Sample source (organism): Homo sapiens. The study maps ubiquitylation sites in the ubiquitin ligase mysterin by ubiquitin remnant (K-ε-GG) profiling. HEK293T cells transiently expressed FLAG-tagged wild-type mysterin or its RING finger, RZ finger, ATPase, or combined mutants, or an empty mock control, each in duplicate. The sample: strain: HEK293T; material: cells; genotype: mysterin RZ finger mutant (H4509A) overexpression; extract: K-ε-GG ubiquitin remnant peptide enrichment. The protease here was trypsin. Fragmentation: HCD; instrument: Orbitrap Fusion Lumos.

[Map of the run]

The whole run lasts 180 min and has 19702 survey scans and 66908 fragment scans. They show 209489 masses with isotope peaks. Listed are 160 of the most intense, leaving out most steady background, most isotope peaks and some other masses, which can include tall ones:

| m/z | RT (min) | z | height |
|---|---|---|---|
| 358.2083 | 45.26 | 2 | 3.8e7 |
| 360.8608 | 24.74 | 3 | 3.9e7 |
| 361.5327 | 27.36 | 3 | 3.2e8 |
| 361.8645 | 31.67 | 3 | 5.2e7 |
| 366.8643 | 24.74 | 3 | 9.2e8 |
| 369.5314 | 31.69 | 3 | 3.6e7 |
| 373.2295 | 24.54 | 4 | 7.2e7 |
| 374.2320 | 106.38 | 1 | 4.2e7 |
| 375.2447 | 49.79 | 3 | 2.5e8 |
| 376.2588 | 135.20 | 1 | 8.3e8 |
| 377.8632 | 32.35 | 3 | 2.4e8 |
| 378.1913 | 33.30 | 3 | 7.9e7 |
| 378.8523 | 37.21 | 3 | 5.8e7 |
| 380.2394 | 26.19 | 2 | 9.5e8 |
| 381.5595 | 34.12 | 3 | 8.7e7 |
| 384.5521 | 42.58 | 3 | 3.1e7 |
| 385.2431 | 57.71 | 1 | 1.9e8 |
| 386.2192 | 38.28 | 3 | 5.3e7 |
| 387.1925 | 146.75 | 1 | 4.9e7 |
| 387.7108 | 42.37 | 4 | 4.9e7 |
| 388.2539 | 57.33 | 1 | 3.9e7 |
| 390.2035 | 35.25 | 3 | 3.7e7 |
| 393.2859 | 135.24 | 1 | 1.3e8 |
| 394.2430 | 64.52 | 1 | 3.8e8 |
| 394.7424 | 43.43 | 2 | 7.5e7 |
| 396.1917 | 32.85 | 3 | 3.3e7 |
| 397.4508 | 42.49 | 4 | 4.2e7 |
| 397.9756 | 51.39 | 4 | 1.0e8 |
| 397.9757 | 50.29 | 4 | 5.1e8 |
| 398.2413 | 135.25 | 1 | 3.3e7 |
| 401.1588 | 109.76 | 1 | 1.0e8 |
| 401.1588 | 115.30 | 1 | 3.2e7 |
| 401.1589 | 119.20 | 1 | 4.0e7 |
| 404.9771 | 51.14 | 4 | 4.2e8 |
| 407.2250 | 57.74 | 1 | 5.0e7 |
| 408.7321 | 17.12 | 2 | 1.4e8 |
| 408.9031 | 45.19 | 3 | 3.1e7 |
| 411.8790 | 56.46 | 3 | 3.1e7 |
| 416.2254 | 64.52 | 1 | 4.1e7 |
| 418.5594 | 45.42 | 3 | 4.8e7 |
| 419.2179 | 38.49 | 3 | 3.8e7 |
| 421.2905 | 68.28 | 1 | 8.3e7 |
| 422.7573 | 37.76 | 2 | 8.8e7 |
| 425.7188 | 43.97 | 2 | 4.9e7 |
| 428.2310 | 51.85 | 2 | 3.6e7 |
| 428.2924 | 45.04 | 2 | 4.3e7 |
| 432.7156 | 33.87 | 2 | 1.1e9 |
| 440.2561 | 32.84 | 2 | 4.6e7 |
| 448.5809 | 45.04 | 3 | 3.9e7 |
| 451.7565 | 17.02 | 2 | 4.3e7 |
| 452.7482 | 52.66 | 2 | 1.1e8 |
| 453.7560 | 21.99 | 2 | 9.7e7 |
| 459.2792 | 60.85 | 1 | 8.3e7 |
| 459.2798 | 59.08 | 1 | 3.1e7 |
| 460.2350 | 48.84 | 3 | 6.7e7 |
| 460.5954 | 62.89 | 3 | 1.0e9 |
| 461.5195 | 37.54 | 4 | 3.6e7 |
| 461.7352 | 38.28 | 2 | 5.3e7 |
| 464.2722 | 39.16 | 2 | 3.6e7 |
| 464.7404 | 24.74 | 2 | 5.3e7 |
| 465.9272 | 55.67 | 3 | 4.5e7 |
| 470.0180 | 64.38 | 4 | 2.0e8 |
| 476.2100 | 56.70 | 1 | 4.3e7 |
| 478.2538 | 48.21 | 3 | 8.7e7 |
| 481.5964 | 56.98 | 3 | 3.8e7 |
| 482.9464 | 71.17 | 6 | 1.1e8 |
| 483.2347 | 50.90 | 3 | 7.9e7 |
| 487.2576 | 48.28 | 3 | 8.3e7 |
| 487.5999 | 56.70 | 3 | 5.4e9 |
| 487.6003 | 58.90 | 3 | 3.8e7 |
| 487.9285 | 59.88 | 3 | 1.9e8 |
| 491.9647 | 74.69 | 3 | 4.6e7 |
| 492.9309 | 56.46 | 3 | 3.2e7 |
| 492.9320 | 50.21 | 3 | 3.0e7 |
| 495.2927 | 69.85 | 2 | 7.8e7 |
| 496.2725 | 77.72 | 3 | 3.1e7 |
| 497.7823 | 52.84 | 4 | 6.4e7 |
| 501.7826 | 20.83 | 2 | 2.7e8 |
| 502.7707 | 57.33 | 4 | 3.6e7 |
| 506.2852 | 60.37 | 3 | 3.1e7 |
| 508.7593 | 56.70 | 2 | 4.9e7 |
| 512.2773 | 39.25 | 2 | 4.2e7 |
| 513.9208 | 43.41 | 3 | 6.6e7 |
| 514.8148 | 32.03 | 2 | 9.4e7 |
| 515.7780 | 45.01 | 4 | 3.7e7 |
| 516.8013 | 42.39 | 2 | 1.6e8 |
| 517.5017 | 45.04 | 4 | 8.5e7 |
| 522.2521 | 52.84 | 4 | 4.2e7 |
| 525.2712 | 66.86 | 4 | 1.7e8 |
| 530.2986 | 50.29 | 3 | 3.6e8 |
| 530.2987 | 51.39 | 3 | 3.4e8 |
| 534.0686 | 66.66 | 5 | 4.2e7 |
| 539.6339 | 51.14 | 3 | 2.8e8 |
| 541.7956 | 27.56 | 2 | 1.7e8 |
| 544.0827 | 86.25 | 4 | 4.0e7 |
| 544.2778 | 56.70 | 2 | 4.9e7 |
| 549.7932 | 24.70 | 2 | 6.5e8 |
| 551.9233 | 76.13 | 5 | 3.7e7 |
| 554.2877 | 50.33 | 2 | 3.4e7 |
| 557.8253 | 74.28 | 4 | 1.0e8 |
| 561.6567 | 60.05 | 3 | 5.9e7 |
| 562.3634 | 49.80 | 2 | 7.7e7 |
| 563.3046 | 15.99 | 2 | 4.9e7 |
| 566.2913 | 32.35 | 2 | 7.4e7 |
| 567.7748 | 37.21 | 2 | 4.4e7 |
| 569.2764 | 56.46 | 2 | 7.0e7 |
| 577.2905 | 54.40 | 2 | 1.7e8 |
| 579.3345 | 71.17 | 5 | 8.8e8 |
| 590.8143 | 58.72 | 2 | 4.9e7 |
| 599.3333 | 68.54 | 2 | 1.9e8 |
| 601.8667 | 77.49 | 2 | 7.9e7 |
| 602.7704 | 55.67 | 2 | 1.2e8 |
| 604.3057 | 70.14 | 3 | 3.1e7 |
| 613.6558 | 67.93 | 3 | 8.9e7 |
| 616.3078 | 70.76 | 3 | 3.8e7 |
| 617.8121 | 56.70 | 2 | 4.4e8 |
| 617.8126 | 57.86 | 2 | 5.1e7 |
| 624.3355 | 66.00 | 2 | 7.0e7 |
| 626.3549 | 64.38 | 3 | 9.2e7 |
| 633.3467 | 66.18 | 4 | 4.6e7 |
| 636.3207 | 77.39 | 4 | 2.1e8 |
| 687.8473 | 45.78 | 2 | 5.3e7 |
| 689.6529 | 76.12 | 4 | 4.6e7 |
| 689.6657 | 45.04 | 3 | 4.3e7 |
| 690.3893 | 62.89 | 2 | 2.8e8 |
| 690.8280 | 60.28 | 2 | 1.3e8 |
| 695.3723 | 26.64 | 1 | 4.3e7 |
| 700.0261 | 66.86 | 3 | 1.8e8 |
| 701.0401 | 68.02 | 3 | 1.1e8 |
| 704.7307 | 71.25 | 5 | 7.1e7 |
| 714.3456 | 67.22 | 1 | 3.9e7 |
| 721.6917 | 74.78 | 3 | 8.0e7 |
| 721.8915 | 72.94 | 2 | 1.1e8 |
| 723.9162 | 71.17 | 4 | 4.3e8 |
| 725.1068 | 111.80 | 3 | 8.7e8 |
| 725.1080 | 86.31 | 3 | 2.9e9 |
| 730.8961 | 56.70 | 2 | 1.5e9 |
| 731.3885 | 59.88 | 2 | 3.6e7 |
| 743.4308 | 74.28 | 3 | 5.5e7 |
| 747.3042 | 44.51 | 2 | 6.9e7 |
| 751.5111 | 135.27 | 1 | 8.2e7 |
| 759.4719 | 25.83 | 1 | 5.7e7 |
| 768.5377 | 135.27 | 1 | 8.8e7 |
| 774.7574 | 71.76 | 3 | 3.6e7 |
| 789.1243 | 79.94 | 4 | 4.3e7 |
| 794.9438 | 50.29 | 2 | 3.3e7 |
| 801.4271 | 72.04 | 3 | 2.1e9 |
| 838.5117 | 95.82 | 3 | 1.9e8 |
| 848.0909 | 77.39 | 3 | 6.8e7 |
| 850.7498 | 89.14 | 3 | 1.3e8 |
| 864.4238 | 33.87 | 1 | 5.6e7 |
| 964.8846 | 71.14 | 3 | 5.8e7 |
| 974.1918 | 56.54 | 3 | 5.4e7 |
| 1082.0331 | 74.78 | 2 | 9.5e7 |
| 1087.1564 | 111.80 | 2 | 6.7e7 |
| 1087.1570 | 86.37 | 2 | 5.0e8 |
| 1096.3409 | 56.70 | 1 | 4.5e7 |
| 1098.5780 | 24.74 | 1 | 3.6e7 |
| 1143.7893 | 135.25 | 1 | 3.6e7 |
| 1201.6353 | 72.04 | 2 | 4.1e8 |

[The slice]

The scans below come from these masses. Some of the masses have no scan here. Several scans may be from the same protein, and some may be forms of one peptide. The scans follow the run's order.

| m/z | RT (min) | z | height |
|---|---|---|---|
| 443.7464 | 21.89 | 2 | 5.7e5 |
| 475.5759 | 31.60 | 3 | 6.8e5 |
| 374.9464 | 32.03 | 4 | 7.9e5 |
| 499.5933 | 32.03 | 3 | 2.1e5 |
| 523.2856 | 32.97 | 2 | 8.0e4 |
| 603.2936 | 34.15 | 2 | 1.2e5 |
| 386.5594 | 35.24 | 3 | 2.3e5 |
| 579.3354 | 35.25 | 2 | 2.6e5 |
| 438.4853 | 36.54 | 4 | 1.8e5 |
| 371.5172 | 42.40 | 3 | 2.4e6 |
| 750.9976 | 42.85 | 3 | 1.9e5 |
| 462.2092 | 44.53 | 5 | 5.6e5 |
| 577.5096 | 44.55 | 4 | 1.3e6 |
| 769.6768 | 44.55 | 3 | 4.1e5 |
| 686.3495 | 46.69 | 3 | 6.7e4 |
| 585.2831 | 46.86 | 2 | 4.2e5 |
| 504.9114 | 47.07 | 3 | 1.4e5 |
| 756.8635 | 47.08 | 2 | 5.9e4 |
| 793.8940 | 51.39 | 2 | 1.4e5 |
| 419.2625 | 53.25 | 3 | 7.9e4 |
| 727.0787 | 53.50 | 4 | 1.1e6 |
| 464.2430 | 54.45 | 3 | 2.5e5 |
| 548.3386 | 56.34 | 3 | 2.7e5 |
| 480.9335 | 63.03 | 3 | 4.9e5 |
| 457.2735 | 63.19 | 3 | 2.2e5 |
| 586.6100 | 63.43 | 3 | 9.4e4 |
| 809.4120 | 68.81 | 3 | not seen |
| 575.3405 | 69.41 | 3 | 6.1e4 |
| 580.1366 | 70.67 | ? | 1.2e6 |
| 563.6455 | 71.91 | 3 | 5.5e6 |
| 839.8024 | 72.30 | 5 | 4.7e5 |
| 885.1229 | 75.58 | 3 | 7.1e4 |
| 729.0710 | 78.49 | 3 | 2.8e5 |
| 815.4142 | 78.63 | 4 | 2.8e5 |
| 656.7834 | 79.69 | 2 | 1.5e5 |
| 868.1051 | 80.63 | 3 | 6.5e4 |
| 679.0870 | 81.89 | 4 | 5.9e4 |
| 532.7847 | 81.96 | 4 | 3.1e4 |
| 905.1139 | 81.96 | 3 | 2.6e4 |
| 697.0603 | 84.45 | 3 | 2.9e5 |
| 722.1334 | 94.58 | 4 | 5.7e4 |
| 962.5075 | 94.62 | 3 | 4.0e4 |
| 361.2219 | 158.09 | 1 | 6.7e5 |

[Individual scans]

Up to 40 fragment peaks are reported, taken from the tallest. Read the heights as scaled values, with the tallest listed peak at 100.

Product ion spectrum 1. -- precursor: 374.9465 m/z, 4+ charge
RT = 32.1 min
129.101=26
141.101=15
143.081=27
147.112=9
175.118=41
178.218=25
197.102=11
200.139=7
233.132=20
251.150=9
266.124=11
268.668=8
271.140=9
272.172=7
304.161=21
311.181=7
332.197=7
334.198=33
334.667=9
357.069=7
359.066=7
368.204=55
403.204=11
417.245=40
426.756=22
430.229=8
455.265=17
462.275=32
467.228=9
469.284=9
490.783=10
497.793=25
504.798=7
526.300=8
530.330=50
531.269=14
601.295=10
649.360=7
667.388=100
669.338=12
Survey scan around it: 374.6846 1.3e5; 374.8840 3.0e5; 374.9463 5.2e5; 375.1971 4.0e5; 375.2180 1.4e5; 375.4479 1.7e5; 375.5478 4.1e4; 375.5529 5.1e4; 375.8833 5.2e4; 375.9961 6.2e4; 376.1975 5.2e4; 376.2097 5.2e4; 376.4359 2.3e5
Best hit: GRPGPVAGHHQMPR [99%]
Annotated peaks:
ion	m/z
y_1	175.118
b_2-NH3	197.102
b_5^2	233.132
internal AGH	266.124
y_2	272.172
b_3	311.181
y_5^2	334.667
b_4	368.204
y_8^2	467.228
y_4	531.269

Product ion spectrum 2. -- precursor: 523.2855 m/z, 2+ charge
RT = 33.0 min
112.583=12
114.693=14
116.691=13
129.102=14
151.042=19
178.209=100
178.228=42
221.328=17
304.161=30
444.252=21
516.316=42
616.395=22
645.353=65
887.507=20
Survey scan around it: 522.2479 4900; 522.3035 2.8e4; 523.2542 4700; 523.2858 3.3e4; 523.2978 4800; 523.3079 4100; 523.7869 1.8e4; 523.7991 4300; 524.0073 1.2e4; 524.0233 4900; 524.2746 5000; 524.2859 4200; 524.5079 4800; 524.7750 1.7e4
Best hit: ASK[GG]ELVER [99%]
Annotated peaks:
ion	m/z
y_2	304.161
y_6^2	444.252
y_4	516.316
y_5	645.353
y_6	887.507

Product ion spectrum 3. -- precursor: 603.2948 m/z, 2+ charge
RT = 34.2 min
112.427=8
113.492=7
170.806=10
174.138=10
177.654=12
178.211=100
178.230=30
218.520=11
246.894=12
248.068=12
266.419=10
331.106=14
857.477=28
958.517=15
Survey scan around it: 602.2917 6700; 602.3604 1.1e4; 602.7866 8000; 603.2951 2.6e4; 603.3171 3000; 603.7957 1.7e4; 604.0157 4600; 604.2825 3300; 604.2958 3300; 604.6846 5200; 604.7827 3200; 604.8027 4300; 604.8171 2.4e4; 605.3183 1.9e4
Best hit: C[Carbamidomethyl]STPEEIK[GG]K [80%]; C[Carbamidomethyl]STPEEIKK[GG] [5%]
Localization is not certain.
Annotated peaks for the leading candidate:
ion	m/z
b_2	248.068
b_3-H2O	331.106
y_6	857.477
y_7	958.517

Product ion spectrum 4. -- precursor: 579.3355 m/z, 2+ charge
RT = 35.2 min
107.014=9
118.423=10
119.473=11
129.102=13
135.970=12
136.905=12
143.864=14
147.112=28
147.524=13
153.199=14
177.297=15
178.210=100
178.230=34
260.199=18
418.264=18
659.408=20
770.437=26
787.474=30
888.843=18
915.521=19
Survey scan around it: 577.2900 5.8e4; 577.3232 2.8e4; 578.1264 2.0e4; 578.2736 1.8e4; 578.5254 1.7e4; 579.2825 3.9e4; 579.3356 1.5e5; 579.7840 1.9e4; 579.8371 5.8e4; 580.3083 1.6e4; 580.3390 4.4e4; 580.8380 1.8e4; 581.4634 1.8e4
Best hit: K[GG]QQQLSALK [99%]
Annotated peaks:
ion	m/z
y_1-H2O	129.102
y_1	147.112
y_2	260.199
y_4	418.264
y_6	659.408
y_7-NH3	770.437
y_7	787.474
y_8	915.521

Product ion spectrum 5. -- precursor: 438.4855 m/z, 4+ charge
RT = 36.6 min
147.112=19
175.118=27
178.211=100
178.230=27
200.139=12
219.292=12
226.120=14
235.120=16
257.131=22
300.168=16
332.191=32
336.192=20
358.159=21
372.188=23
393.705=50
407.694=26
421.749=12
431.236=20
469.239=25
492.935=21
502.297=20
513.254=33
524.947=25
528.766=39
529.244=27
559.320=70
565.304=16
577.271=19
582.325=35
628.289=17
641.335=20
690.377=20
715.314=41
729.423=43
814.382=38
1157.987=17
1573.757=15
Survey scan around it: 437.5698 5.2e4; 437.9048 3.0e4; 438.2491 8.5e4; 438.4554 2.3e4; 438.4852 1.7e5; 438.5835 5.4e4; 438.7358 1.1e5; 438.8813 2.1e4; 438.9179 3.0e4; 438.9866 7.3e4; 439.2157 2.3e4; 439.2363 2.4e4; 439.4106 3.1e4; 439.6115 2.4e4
Best hit: KNEPIIK[GG]VSDHSNR [99%]
Annotated peaks:
ion	m/z
y_1	175.118
b_2-NH3	226.120
y_4^2	257.131
y_6^2	358.159
b_3	372.188
y_7^2	407.694
b_4	469.239
y_4	513.254
y_8^2	528.766
b_5-NH3	565.304
b_5	582.325
y_11^2	690.377
y_6	715.314
y_7	814.382

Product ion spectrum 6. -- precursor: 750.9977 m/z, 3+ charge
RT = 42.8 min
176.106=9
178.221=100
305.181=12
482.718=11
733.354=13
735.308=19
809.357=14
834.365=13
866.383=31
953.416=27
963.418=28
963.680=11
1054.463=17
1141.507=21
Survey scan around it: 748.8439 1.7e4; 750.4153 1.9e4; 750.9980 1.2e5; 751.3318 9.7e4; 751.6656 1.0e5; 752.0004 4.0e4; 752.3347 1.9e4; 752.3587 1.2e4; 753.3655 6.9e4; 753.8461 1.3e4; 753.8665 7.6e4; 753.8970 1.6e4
Best hit: TK[GG]SC[Carbamidomethyl]SGVEFSTSGSSNTDTGK [90%]
Annotated peaks:
ion	m/z
y_3	305.181
b_6	735.308
y_8	809.357
y_9	866.383
y_10	953.416
b_8	963.418
y_11	1054.463

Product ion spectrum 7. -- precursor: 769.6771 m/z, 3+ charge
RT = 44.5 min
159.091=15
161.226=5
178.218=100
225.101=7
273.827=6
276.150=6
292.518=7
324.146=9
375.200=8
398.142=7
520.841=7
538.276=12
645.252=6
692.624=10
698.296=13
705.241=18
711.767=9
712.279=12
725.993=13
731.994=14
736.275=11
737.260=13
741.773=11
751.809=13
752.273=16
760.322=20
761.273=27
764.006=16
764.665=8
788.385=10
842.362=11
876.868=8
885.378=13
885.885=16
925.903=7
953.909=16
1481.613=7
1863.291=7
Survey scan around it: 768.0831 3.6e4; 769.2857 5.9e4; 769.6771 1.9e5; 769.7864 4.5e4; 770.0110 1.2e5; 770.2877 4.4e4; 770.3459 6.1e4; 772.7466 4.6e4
Best hit: LTWHSYPSEDDDKKDDK[GG]N [55%]
Annotated peaks:
ion	m/z
Imm-W	159.091
y_2	375.200
b_4	538.276
y_12-NH3^2	751.809
y_12^2	760.322
precursor-NH3^3	764.006
b_6	788.385
y_14-NH3^2	876.868
y_14^2	885.378
y_14^2 13C	885.885
y_15^2	953.909

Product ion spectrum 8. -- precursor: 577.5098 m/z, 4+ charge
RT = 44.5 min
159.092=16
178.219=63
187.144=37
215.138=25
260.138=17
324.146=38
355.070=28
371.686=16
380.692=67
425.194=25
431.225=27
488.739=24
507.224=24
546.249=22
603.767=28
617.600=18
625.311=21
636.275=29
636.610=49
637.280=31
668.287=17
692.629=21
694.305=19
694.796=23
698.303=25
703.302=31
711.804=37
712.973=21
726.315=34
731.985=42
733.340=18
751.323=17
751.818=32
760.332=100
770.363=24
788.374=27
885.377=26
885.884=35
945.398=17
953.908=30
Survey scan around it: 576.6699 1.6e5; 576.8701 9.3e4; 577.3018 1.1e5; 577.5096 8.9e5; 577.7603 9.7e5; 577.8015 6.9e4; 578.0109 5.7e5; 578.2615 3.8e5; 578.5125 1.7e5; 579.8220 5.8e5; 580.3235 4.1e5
Best hit: LTWHSYPSEDDDKK[GG]DDKN [40%]; LTWHSYPSEDDDKKDDK[GG]N [35%]; LTWHSYPSEDDDK[GG]KDDKN [20%]
Localization is not certain.
Annotated peaks for the leading candidate:
ion	m/z
Imm-W	159.092
a_2	187.144
b_2	215.138
internal WH	324.146
internal TWH	425.194
y_6^2	431.225
y_7^2	488.739
y_12^3	507.224
y_8^2	546.249
y_9^2	603.767
b_5	625.311
y_15^3	636.275
y_15^3 13C	636.610
y_10^2	668.287
y_16^3	698.303
y_11^2	711.804
y_17^3	731.985
y_5	733.340
y_12-H2O^2	751.323
y_12-NH3^2	751.818
y_12^2	760.332
b_6-H2O	770.363
b_6	788.374
y_14^2	885.377
y_14^2 13C	885.884
y_15-NH3^2	945.398
y_15^2	953.908

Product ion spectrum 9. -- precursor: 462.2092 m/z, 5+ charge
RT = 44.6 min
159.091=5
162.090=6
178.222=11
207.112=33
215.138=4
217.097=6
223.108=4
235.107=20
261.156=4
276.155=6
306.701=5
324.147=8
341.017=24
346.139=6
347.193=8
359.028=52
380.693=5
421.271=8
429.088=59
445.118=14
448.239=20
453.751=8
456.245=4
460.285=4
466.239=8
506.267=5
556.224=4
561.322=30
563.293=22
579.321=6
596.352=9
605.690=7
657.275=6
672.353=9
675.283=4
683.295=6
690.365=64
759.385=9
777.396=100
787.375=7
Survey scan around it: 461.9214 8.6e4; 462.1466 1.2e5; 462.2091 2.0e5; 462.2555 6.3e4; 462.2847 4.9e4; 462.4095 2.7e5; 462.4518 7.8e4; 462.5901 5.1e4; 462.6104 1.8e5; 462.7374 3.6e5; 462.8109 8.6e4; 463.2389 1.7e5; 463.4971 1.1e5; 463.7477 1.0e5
Best hit: LTWHSYPSEDDDK[GG]KDDKN [25%]; LTWHSYPSEDDDKK[GG]DDKN [25%]; LTWHSYPSEDDDKKDDK[GG]N [5%]
Localization is not certain.
Annotated peaks for the leading candidate:
ion	m/z
Imm-W	159.091
b_2	215.138
y_2	261.156
b_11-H2O^2	657.275
Further peaks fit a co-eluting peptide: FSELTAEK [z=2] - b_2 235.107, y_2 276.155, y_3 347.193, y_4 448.239, y_5 561.322, y_6 690.365, y_7 777.396

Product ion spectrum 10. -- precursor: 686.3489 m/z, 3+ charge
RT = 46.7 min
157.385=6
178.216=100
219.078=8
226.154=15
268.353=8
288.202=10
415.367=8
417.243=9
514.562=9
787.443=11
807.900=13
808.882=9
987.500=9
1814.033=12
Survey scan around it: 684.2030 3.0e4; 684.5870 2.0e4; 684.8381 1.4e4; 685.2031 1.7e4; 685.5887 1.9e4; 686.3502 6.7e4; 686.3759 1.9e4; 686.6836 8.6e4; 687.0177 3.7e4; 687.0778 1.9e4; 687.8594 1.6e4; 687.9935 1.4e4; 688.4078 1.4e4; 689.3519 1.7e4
Best hit: MSPKPELTEEQK[GG]QEIR [85%]
Annotated peaks:
ion	m/z
b_2	219.078
y_2	288.202
y_3	417.243
y_5	787.443

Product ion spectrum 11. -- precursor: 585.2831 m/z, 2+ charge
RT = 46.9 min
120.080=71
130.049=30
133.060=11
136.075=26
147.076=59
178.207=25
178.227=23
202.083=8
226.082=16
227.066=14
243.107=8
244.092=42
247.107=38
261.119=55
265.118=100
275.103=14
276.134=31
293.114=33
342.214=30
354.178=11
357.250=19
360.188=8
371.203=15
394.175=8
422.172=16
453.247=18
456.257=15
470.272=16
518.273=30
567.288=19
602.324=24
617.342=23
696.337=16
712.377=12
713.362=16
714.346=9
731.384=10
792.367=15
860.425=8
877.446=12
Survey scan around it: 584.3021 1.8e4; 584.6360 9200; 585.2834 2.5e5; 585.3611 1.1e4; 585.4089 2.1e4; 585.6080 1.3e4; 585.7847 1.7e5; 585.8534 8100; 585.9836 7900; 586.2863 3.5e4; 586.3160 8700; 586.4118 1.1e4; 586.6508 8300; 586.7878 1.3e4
Best hit: EYFQK[GG]VNQ [99%]
Annotated peaks:
ion	m/z
Imm-F	120.080
y_1-NH3	130.049
Imm-Y	136.075
y_1	147.076
y_2-H2O	243.107
y_2-NH3	244.092
y_2	261.119
a_2	265.118
b_2-H2O	275.103
internal FQ	276.134
b_2	293.114
internal K[GG]V	342.214
y_3	360.188
internal QK[GG]	371.203
b_3-H2O	422.172
internal K[GG]VN	456.257
internal QK[GG]V	470.272
internal FQK[GG]	518.273
y_4	602.324
internal FQK[GG]V	617.342
y_5-NH3	713.362
b_5-H2O	792.367
y_6-NH3	860.425
y_6	877.446

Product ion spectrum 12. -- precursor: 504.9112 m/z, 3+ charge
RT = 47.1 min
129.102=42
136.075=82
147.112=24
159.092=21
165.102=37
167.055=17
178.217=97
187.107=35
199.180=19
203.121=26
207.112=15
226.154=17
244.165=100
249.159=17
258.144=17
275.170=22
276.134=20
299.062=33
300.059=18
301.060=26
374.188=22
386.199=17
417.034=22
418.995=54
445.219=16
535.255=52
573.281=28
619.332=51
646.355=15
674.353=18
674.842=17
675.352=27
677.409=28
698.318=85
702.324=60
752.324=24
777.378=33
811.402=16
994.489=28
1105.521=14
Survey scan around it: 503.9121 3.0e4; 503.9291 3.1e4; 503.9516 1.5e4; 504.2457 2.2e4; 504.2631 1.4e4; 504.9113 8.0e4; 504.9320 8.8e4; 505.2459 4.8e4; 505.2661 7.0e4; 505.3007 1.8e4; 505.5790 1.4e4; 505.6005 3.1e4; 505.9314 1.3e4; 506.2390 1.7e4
Best hit: K[GG]MAQELYMEQK [99%]
Annotated peaks:
ion	m/z
y_1-H2O	129.102
Imm-Y	136.075
y_1	147.112
y_2-NH3	258.144
y_2	275.170
b_2	374.188
y_3-H2O	386.199
b_3	445.219
y_4	535.255
b_4	573.281
y_5	698.318
b_5	702.324
y_6	811.402

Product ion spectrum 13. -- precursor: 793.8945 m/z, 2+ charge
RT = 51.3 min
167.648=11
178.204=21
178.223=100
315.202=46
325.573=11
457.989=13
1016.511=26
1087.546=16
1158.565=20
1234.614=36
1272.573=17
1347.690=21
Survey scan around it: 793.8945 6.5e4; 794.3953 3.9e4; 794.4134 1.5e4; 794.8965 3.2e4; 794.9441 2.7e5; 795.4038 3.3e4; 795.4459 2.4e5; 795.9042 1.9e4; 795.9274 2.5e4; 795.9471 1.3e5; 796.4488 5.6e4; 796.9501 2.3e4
Best hit: WK[GG]NSDEADLVPAK [60%]
Annotated peaks:
ion	m/z
y_3	315.202
y_11	1158.565
b_10	1272.573

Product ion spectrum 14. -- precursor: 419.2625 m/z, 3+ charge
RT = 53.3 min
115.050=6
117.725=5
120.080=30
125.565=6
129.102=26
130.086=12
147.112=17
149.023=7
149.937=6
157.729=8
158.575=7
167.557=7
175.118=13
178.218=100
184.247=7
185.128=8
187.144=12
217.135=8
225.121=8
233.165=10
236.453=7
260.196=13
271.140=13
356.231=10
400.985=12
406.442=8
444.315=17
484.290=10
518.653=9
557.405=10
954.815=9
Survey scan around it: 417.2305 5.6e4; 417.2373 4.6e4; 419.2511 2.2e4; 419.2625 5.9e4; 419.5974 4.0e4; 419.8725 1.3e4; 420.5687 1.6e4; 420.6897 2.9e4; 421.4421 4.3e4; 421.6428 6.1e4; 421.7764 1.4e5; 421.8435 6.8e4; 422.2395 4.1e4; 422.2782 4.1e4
Best hit: LK[GG]QSQLLALK [99%]
Annotated peaks:
ion	m/z
y_1-H2O	129.102
y_1-NH3	130.086
y_1	147.112
y_2	260.196
b_2	356.231
y_4	444.315
b_3	484.290
y_5	557.405

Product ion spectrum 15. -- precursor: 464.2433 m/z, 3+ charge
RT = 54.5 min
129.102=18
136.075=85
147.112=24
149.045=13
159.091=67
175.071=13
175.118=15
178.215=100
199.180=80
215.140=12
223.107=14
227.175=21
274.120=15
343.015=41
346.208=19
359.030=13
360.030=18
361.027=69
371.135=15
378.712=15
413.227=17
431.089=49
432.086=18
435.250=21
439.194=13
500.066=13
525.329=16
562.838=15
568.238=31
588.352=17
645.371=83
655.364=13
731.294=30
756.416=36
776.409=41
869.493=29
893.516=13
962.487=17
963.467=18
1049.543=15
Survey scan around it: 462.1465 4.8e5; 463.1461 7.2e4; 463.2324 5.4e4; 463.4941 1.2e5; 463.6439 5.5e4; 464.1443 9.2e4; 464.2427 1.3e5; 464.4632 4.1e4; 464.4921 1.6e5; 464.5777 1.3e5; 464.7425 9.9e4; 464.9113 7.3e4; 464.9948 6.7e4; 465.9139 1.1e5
Best hit: LIDSWMGK[GG]GAAK [99%]
Annotated peaks:
ion	m/z
y_1-H2O	129.102
y_1	147.112
Imm-W	159.091
a_2	199.180
b_2	227.175
y_4	346.208
y_5	588.352
y_6	645.371
y_7	776.409
y_8	962.487

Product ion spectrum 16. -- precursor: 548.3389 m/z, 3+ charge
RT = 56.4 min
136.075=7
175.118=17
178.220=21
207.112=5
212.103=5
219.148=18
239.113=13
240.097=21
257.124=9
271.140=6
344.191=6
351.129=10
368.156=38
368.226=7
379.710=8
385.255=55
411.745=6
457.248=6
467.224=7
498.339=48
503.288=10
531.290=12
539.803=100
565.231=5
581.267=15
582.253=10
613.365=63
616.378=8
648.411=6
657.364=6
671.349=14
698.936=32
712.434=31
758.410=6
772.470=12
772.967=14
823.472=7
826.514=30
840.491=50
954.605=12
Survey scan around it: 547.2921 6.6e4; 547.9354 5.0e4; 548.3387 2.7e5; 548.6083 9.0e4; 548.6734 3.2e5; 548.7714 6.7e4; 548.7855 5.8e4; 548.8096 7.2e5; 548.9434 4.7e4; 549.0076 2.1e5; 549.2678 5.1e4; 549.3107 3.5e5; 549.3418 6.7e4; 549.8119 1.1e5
Best hit: VFTK[GG]VKPLLQVTR [90%]; VFTKVK[GG]PLLQVTR [5%]
Localization is not certain.
Annotated peaks for the leading candidate:
ion	m/z
y_1	175.118
a_2	219.148
y_4	503.288
y_5	616.378
y_10^2	648.411
y_11^2	698.936
y_6-NH3	712.434
y_12^2	772.470
y_12^2 13C	772.967
y_7	826.514
y_8	954.605
Further peaks fit a co-eluting peptide: QQQVDIPLR [z=2] - b_2 257.124, y_3 385.255, y_4 498.339, y_5 613.365, y_7 840.491

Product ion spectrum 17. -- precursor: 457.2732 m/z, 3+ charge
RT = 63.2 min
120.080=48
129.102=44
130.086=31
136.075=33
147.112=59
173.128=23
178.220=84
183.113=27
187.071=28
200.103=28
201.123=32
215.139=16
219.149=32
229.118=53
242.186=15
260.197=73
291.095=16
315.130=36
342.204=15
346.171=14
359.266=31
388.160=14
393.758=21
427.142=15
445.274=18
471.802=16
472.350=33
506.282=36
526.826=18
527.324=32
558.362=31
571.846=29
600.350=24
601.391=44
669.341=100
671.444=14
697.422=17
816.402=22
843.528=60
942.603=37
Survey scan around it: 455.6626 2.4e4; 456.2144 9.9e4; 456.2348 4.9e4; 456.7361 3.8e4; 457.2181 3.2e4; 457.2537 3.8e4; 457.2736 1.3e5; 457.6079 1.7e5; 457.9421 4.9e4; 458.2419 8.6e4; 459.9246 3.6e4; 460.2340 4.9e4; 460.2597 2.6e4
Best hit: LDAQVK[GG]ELVLK [99%]
Annotated peaks:
ion	m/z
y_1-H2O	129.102
y_1-NH3	130.086
y_1	147.112
internal DA	187.071
internal AQ	200.103
a_2	201.123
b_2	229.118
y_2-H2O	242.186
y_2	260.197
internal DAQ	315.130
internal ELV	342.204
y_3	359.266
y_7^2	471.802
y_4	472.350
b_8^2	506.282
y_8-H2O^2	526.826
y_8-NH3^2	527.324
y_5	601.391
y_6	843.528
y_7	942.603

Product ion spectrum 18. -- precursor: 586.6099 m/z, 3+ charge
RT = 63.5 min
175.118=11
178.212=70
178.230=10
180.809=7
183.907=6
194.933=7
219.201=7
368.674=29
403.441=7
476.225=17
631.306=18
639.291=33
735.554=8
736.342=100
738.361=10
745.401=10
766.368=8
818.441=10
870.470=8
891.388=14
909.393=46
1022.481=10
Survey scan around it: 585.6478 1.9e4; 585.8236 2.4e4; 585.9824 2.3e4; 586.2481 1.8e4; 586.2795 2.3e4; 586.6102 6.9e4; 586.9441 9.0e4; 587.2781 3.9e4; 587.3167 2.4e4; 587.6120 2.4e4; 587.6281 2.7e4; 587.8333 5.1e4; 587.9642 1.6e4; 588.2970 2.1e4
Best hit: K[GG]TEGTYDLPYWDR [99%]
Annotated peaks:
ion	m/z
y_1	175.118
y_5^2	368.674
y_3	476.225
b_5	631.306
y_4	639.291
y_5	736.342
b_7-H2O	891.388
b_7	909.393
b_8	1022.481

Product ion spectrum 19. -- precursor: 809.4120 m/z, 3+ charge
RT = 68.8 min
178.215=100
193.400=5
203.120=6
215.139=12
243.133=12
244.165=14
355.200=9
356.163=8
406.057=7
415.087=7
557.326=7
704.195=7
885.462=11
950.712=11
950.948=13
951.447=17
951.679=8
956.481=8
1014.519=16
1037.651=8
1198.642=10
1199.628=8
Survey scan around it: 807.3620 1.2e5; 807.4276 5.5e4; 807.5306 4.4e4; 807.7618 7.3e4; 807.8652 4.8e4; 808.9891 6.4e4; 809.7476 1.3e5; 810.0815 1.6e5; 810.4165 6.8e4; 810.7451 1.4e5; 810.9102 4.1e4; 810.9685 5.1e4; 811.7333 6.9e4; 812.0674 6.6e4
Best hit: ELMVQK[GG]QQEALEEQAALEPK [90%]
Annotated peaks:
ion	m/z
a_2	215.139
b_2	243.133
y_2	244.165
y_3-H2O	355.200
b_3-H2O	356.163
y_5	557.326
y_8	885.462
y_9	1014.519
y_11	1198.642

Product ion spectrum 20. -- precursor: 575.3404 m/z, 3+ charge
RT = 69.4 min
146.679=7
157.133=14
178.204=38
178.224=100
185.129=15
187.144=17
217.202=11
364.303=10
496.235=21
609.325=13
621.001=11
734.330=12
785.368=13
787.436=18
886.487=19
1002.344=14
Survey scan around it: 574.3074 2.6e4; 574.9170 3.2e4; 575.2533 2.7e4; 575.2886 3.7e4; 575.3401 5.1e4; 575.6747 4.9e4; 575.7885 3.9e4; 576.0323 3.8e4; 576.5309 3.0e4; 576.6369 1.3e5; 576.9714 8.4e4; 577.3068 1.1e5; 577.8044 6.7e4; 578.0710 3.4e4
Best hit: IALALNK[GG]VDGANVALK [60%]
Annotated peaks:
ion	m/z
a_2	157.133
b_2	185.129
y_8	787.436
y_9	886.487

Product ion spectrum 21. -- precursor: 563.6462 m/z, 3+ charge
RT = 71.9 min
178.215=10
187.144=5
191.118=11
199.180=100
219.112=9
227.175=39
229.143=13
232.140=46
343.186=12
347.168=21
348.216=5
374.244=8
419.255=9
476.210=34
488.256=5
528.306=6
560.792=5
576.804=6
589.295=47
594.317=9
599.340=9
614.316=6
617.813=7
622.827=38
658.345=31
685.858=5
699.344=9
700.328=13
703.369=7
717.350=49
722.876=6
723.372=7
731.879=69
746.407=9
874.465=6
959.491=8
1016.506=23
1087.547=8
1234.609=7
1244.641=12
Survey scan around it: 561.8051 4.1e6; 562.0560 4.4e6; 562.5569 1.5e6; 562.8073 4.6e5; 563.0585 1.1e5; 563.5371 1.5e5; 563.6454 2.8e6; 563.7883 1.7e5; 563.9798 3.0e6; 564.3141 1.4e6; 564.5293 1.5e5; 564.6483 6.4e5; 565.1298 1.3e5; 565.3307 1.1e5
Best hit: no peptide assigned

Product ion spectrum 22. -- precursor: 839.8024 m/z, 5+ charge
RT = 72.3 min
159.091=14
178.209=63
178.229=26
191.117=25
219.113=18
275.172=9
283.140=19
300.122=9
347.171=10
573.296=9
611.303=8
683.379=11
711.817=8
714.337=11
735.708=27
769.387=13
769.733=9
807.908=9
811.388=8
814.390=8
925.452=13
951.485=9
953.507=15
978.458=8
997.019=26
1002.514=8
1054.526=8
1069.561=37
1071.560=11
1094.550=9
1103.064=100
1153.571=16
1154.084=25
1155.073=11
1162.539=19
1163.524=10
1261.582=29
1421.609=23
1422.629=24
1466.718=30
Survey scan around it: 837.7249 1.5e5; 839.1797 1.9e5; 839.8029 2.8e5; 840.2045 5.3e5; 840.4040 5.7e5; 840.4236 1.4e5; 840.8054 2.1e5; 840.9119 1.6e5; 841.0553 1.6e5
Best hit: AFQYVETHGEVC[Carbamidomethyl]PANWTPDSPTIKPSPAASK[GG]EYFQK [85%]
Annotated peaks:
ion	m/z
Imm-W	159.091
a_2	191.117
b_2	219.113
y_2	275.172
internal PAN	283.140
b_3	347.171
internal PDSPTI	611.303
y_5	714.337
y_19^3	735.708
y_20^3	769.387
y_24^3	925.452
y_16^2	953.507
y_17^2	997.019
y_18^2	1054.526
y_19-NH3^2	1094.550
y_19^2	1103.064
y_20^2	1153.571
b_10	1162.539
b_11	1261.582
b_12	1421.609
y_12	1466.718

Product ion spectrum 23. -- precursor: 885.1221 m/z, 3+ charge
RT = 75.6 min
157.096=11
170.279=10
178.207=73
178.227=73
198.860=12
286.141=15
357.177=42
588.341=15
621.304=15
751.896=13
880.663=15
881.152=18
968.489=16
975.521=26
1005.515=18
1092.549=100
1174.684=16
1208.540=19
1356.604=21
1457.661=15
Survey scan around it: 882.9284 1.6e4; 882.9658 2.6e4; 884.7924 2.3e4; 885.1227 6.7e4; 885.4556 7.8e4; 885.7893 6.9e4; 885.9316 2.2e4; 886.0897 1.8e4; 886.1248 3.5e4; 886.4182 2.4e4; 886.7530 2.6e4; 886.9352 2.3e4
Best hit: GVEAIPEGSHIK[GG]DNEQALYELVK [50%]; GVEAIPEGSHIKDNEQALYELVK[GG] [5%]
Localization is not certain.
Annotated peaks for the leading candidate:
ion	m/z
b_2	157.096
b_3	286.141
b_4	357.177
y_18^2	1092.549

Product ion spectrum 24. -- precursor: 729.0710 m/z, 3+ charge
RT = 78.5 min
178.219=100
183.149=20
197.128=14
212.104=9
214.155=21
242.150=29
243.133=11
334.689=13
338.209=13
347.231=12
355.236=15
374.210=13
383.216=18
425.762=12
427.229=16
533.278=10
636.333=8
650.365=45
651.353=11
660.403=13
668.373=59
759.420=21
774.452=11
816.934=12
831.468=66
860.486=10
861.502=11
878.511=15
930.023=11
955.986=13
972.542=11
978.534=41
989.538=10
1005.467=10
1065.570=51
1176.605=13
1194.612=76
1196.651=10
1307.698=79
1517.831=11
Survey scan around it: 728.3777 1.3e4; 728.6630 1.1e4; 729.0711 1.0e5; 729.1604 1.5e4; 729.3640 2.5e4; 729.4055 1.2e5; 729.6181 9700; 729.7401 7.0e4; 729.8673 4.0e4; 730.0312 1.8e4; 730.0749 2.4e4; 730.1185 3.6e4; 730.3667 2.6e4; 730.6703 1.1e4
Best hit: QLLQANPILESFGNAK[GG]TVK [98%]
Annotated peaks:
ion	m/z
internal NP	212.104
a_2	214.155
b_2	242.150
internal LE	243.133
b_3-NH3	338.209
y_3	347.231
b_3	355.236
internal LQAN	427.229
b_6-H2O	650.365
b_6-NH3	651.353
y_5	660.403
b_6	668.373
y_13^2	759.420
y_6	774.452
y_7	831.468
b_8	878.511
y_17^2	972.542
y_8	978.534
y_9	1065.570
y_10-H2O	1176.605
y_10	1194.612
y_11	1307.698
y_13	1517.831

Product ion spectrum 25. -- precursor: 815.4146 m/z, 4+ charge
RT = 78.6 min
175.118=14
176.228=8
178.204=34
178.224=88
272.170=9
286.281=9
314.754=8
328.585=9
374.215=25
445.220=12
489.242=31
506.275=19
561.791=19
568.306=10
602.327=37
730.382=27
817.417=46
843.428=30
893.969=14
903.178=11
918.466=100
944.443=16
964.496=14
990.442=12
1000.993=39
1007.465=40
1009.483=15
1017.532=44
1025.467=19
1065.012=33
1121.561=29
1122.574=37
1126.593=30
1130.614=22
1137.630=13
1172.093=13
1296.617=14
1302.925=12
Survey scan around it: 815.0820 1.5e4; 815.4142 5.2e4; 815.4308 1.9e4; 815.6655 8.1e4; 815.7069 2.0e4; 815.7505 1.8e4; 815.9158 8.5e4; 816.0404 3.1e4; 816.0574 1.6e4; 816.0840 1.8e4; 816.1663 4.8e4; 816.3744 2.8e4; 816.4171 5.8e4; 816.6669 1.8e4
Best hit: no confident match

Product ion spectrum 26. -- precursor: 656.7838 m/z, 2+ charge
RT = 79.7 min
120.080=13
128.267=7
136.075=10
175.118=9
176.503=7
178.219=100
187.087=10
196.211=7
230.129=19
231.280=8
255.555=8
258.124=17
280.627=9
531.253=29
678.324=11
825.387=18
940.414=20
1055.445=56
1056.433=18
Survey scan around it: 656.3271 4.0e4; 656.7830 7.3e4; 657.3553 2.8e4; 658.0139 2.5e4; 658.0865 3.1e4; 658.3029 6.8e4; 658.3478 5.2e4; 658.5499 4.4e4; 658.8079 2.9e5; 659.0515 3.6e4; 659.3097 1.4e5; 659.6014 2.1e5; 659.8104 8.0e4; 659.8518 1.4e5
Best hit: AWDDFFPGSDR [99%]
Annotated peaks:
ion	m/z
Imm-F	120.080
y_1	175.118
a_2	230.129
b_2	258.124
y_5	531.253
y_6	678.324
y_7	825.387
y_8	940.414
y_9	1055.445

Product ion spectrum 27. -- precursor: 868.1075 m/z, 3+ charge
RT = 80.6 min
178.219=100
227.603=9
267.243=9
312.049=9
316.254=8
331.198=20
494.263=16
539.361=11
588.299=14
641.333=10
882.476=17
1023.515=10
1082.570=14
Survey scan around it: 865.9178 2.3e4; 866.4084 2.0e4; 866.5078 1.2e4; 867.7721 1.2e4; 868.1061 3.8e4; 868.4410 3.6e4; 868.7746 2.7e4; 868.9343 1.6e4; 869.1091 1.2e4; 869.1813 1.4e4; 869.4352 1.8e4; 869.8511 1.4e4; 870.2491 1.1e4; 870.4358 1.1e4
Best hit: EVTVK[GG]GIDASDYQTVQIFYPSK [60%]
Annotated peaks:
ion	m/z
y_3	331.198
y_4	494.263
y_5	641.333
y_7	882.476

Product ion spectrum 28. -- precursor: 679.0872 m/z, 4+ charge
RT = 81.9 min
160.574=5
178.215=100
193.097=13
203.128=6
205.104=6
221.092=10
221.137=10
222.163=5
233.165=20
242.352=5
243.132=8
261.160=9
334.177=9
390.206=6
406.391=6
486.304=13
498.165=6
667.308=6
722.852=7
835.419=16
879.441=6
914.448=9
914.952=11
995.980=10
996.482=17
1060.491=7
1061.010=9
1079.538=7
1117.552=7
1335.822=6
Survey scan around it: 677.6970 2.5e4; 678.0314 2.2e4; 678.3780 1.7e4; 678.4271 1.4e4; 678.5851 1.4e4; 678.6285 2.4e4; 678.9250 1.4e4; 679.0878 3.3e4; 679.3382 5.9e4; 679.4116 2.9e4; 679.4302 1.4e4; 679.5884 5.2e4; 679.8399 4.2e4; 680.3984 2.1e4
Best hit: GYIFLEYASPAHAVDAVK[GG]NADGYK [85%]
Annotated peaks:
ion	m/z
a_2	193.097
b_2	221.092
b_3	334.177
y_6	667.308
y_15^2	835.419
y_17^2	914.448
y_17^2 13C	914.952
y_18^2	995.980
y_18^2 13C	996.482
y_19^2	1060.491
y_9	1079.538

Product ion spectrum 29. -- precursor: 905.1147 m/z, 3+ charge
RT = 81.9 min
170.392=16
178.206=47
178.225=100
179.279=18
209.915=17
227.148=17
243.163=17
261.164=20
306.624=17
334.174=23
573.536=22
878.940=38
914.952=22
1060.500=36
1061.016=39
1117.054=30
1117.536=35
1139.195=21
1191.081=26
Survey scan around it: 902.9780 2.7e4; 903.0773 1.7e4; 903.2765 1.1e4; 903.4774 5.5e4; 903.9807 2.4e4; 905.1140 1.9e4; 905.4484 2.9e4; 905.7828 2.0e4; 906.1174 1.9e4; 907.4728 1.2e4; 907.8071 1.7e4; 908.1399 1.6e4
Best hit: GYIFLEYASPAHAVDAVKNADGYK[GG] [50%]; GYIFLEYASPAHAVDAVK[GG]NADGYK [10%]
Localization is not certain.
Annotated peaks for the leading candidate:
ion	m/z
b_3	334.174
y_16^2	878.940
y_19^2	1060.500
b_21^2	1117.054

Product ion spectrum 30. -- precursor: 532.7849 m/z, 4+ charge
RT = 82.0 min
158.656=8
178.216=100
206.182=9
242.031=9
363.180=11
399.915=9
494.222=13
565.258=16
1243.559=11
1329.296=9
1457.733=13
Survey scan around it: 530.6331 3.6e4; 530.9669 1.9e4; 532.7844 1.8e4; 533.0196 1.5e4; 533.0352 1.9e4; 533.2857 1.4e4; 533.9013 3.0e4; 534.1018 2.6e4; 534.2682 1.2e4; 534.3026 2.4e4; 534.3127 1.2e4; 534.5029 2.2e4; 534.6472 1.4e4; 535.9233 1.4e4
Best hit: IRDPFIHEISK[GG]IAMGMR [60%]
Annotated peaks:
ion	m/z
y_3	363.180
y_4	494.222
y_5	565.258

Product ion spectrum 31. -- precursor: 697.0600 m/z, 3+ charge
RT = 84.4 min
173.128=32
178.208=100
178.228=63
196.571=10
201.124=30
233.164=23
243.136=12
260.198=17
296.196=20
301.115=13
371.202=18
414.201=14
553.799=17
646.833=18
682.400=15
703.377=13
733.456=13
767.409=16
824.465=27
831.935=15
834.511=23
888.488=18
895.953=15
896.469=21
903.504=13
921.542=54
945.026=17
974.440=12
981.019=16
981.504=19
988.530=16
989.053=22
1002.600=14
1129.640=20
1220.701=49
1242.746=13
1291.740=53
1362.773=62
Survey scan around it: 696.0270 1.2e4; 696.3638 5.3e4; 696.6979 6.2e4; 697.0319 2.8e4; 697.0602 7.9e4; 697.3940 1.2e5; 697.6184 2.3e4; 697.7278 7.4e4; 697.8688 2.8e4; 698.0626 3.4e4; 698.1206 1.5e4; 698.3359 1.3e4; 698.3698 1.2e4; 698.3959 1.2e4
Best hit: ISIEGNIAAGK[GG]STFVNILK [99%]
Annotated peaks:
ion	m/z
a_2	173.128
b_2	201.124
internal IE	243.136
y_2	260.198
b_3-H2O	296.196
internal EGN	301.115
internal AGK[GG]	371.202
internal IEGN	414.201
y_6	733.456
y_7	834.511
y_16^2	888.488
y_8	921.542
y_17^2	945.026
y_10	1220.701
y_11	1291.740
y_12	1362.773

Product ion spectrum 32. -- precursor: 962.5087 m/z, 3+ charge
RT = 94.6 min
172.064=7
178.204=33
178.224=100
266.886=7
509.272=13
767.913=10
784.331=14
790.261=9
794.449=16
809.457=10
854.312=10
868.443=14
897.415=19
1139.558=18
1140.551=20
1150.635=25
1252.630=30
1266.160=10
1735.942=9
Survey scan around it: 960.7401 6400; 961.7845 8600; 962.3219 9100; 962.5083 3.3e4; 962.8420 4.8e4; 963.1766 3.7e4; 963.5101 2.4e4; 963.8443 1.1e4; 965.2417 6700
Best hit: DIKPQNLLLDPDTAVLK[GG]LC[Carbamidomethyl]DFGSAK [90%]
Annotated peaks:
ion	m/z
y_5	509.272
b_14^2	767.913
y_7	784.331
b_7	809.457
y_15^2	868.443
y_8	897.415
y_9	1139.558
b_10	1150.635
y_10	1252.630

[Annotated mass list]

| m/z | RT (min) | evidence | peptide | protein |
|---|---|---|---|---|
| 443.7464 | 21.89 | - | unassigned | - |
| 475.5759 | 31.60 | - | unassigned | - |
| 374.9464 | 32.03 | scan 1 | GRPGPVAGHHQMPR | SEC31A |
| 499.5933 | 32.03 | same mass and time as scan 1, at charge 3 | GRPGPVAGHHQMPR | SEC31A |
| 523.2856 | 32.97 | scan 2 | ASK[GG]ELVER | EIF3B |
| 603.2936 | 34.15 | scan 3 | C[Carbamidomethyl]STPEEIK[GG]K (site uncertain) | DSTN |
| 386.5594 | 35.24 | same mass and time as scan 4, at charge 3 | K[GG]QQQLSALK | MYH10 |
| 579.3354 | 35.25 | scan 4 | K[GG]QQQLSALK | MYH10 |
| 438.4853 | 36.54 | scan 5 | KNEPIIK[GG]VSDHSNR | SEC31A (or a close relative) |
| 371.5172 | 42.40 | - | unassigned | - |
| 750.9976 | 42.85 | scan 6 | TK[GG]SC[Carbamidomethyl]SGVEFSTSGSSNTDTGK | VDAC2 |
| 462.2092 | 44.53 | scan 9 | LTWHSYPSEDDDK[GG]KDDKN (only a guess) | CBX1, if the peptide is right |
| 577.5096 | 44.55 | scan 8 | LTWHSYPSEDDDKK[GG]DDKN (site uncertain) | CBX1 |
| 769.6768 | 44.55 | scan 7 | LTWHSYPSEDDDKKDDK[GG]N (uncertain) | CBX1, if the peptide is right |
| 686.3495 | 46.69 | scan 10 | MSPKPELTEEQK[GG]QEIR | CETN2 |
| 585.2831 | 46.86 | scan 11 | EYFQK[GG]VNQ | PRDX3 |
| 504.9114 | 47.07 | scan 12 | K[GG]MAQELYMEQK | EIF3B |
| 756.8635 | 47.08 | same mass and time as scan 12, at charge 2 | K[GG]MAQELYMEQK | EIF3B |
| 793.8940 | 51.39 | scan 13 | WK[GG]NSDEADLVPAK (uncertain) | CBX1, if the peptide is right |
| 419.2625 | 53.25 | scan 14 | LK[GG]QSQLLALK | CDK5RAP3 |
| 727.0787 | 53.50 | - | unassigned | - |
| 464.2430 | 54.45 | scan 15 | LIDSWMGK[GG]GAAK | RECQL |
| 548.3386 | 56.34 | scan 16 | VFTK[GG]VKPLLQVTR (site uncertain) | MYH10 |
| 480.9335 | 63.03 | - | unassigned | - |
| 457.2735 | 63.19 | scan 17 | LDAQVK[GG]ELVLK | RPN1 |
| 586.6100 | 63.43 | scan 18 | K[GG]TEGTYDLPYWDR | DCBLD2 |
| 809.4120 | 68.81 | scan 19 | ELMVQK[GG]QQEALEEQAALEPK | CDK5RAP3 |
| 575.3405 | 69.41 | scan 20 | IALALNK[GG]VDGANVALK (uncertain) | SEC31A, if the peptide is right |
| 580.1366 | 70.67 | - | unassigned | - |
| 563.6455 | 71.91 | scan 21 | unassigned | - |
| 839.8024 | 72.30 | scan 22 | AFQYVETHGEVC[Carbamidomethyl]PANWTPDSPTIKPSPAASK[GG]EYFQK | PRDX3 |
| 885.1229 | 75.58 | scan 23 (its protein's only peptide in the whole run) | GVEAIPEGSHIK[GG]DNEQALYELVK (uncertain) | MIER1, if the peptide is right (rests on one peptide) |
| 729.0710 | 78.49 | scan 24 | QLLQANPILESFGNAK[GG]TVK | MYH10 |
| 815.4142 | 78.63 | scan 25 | unassigned | - |
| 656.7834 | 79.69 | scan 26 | AWDDFFPGSDR | ARL6IP5 |
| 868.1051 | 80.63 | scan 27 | EVTVK[GG]GIDASDYQTVQIFYPSK (uncertain) | PREP, if the peptide is right |
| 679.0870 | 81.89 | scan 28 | GYIFLEYASPAHAVDAVK[GG]NADGYK | EIF3B |
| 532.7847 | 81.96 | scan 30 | IRDPFIHEISK[GG]IAMGMR (uncertain) | GPRASP2 (or a close relative), if the peptide is right |
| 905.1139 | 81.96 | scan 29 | GYIFLEYASPAHAVDAVKNADGYK[GG] (uncertain) | EIF3B, if the peptide is right |
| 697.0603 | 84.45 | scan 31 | ISIEGNIAAGK[GG]STFVNILK | DCK |
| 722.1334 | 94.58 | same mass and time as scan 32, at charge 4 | DIKPQNLLLDPDTAVLK[GG]LC[Carbamidomethyl]DFGSAK | GSK3B |
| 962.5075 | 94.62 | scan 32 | DIKPQNLLLDPDTAVLK[GG]LC[Carbamidomethyl]DFGSAK | GSK3B |
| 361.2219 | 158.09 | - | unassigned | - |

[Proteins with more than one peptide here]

- Scans 1 and 5: 2 peptides of Protein transport protein Sec31A (SEC31A, O94979). These scans cover residues 200-213 and 812-825 of its 1220 residues. 1 of the peptides could also come from a close relative. Scan 20 may belong here too.
- Scans 2, 12 and 28: 3 peptides of Eukaryotic translation initiation factor 3 subunit B (EIF3B, P55884). These scans cover residues 231-254, 742-749 and 762-772 of its 814 residues. Scan 29 may belong here too.
- Scans 4, 16 and 24: 3 peptides of Myosin-10 (MYH10, P35580). These scans cover residues 217-235, 809-817 and 837-849 of its 1976 residues.
- Scans 11 and 22: 2 peptides of Thioredoxin-dependent peroxide reductase, mitochondrial (PRDX3, P30048). These scans cover residues 218-256 of its 256 residues.
- Scans 14 and 19: 2 peptides of CDK5 regulatory subunit-associated protein 3 (CDK5RAP3, Q96JB5). These scans cover residues 441-450 and 452-471 of its 506 residues.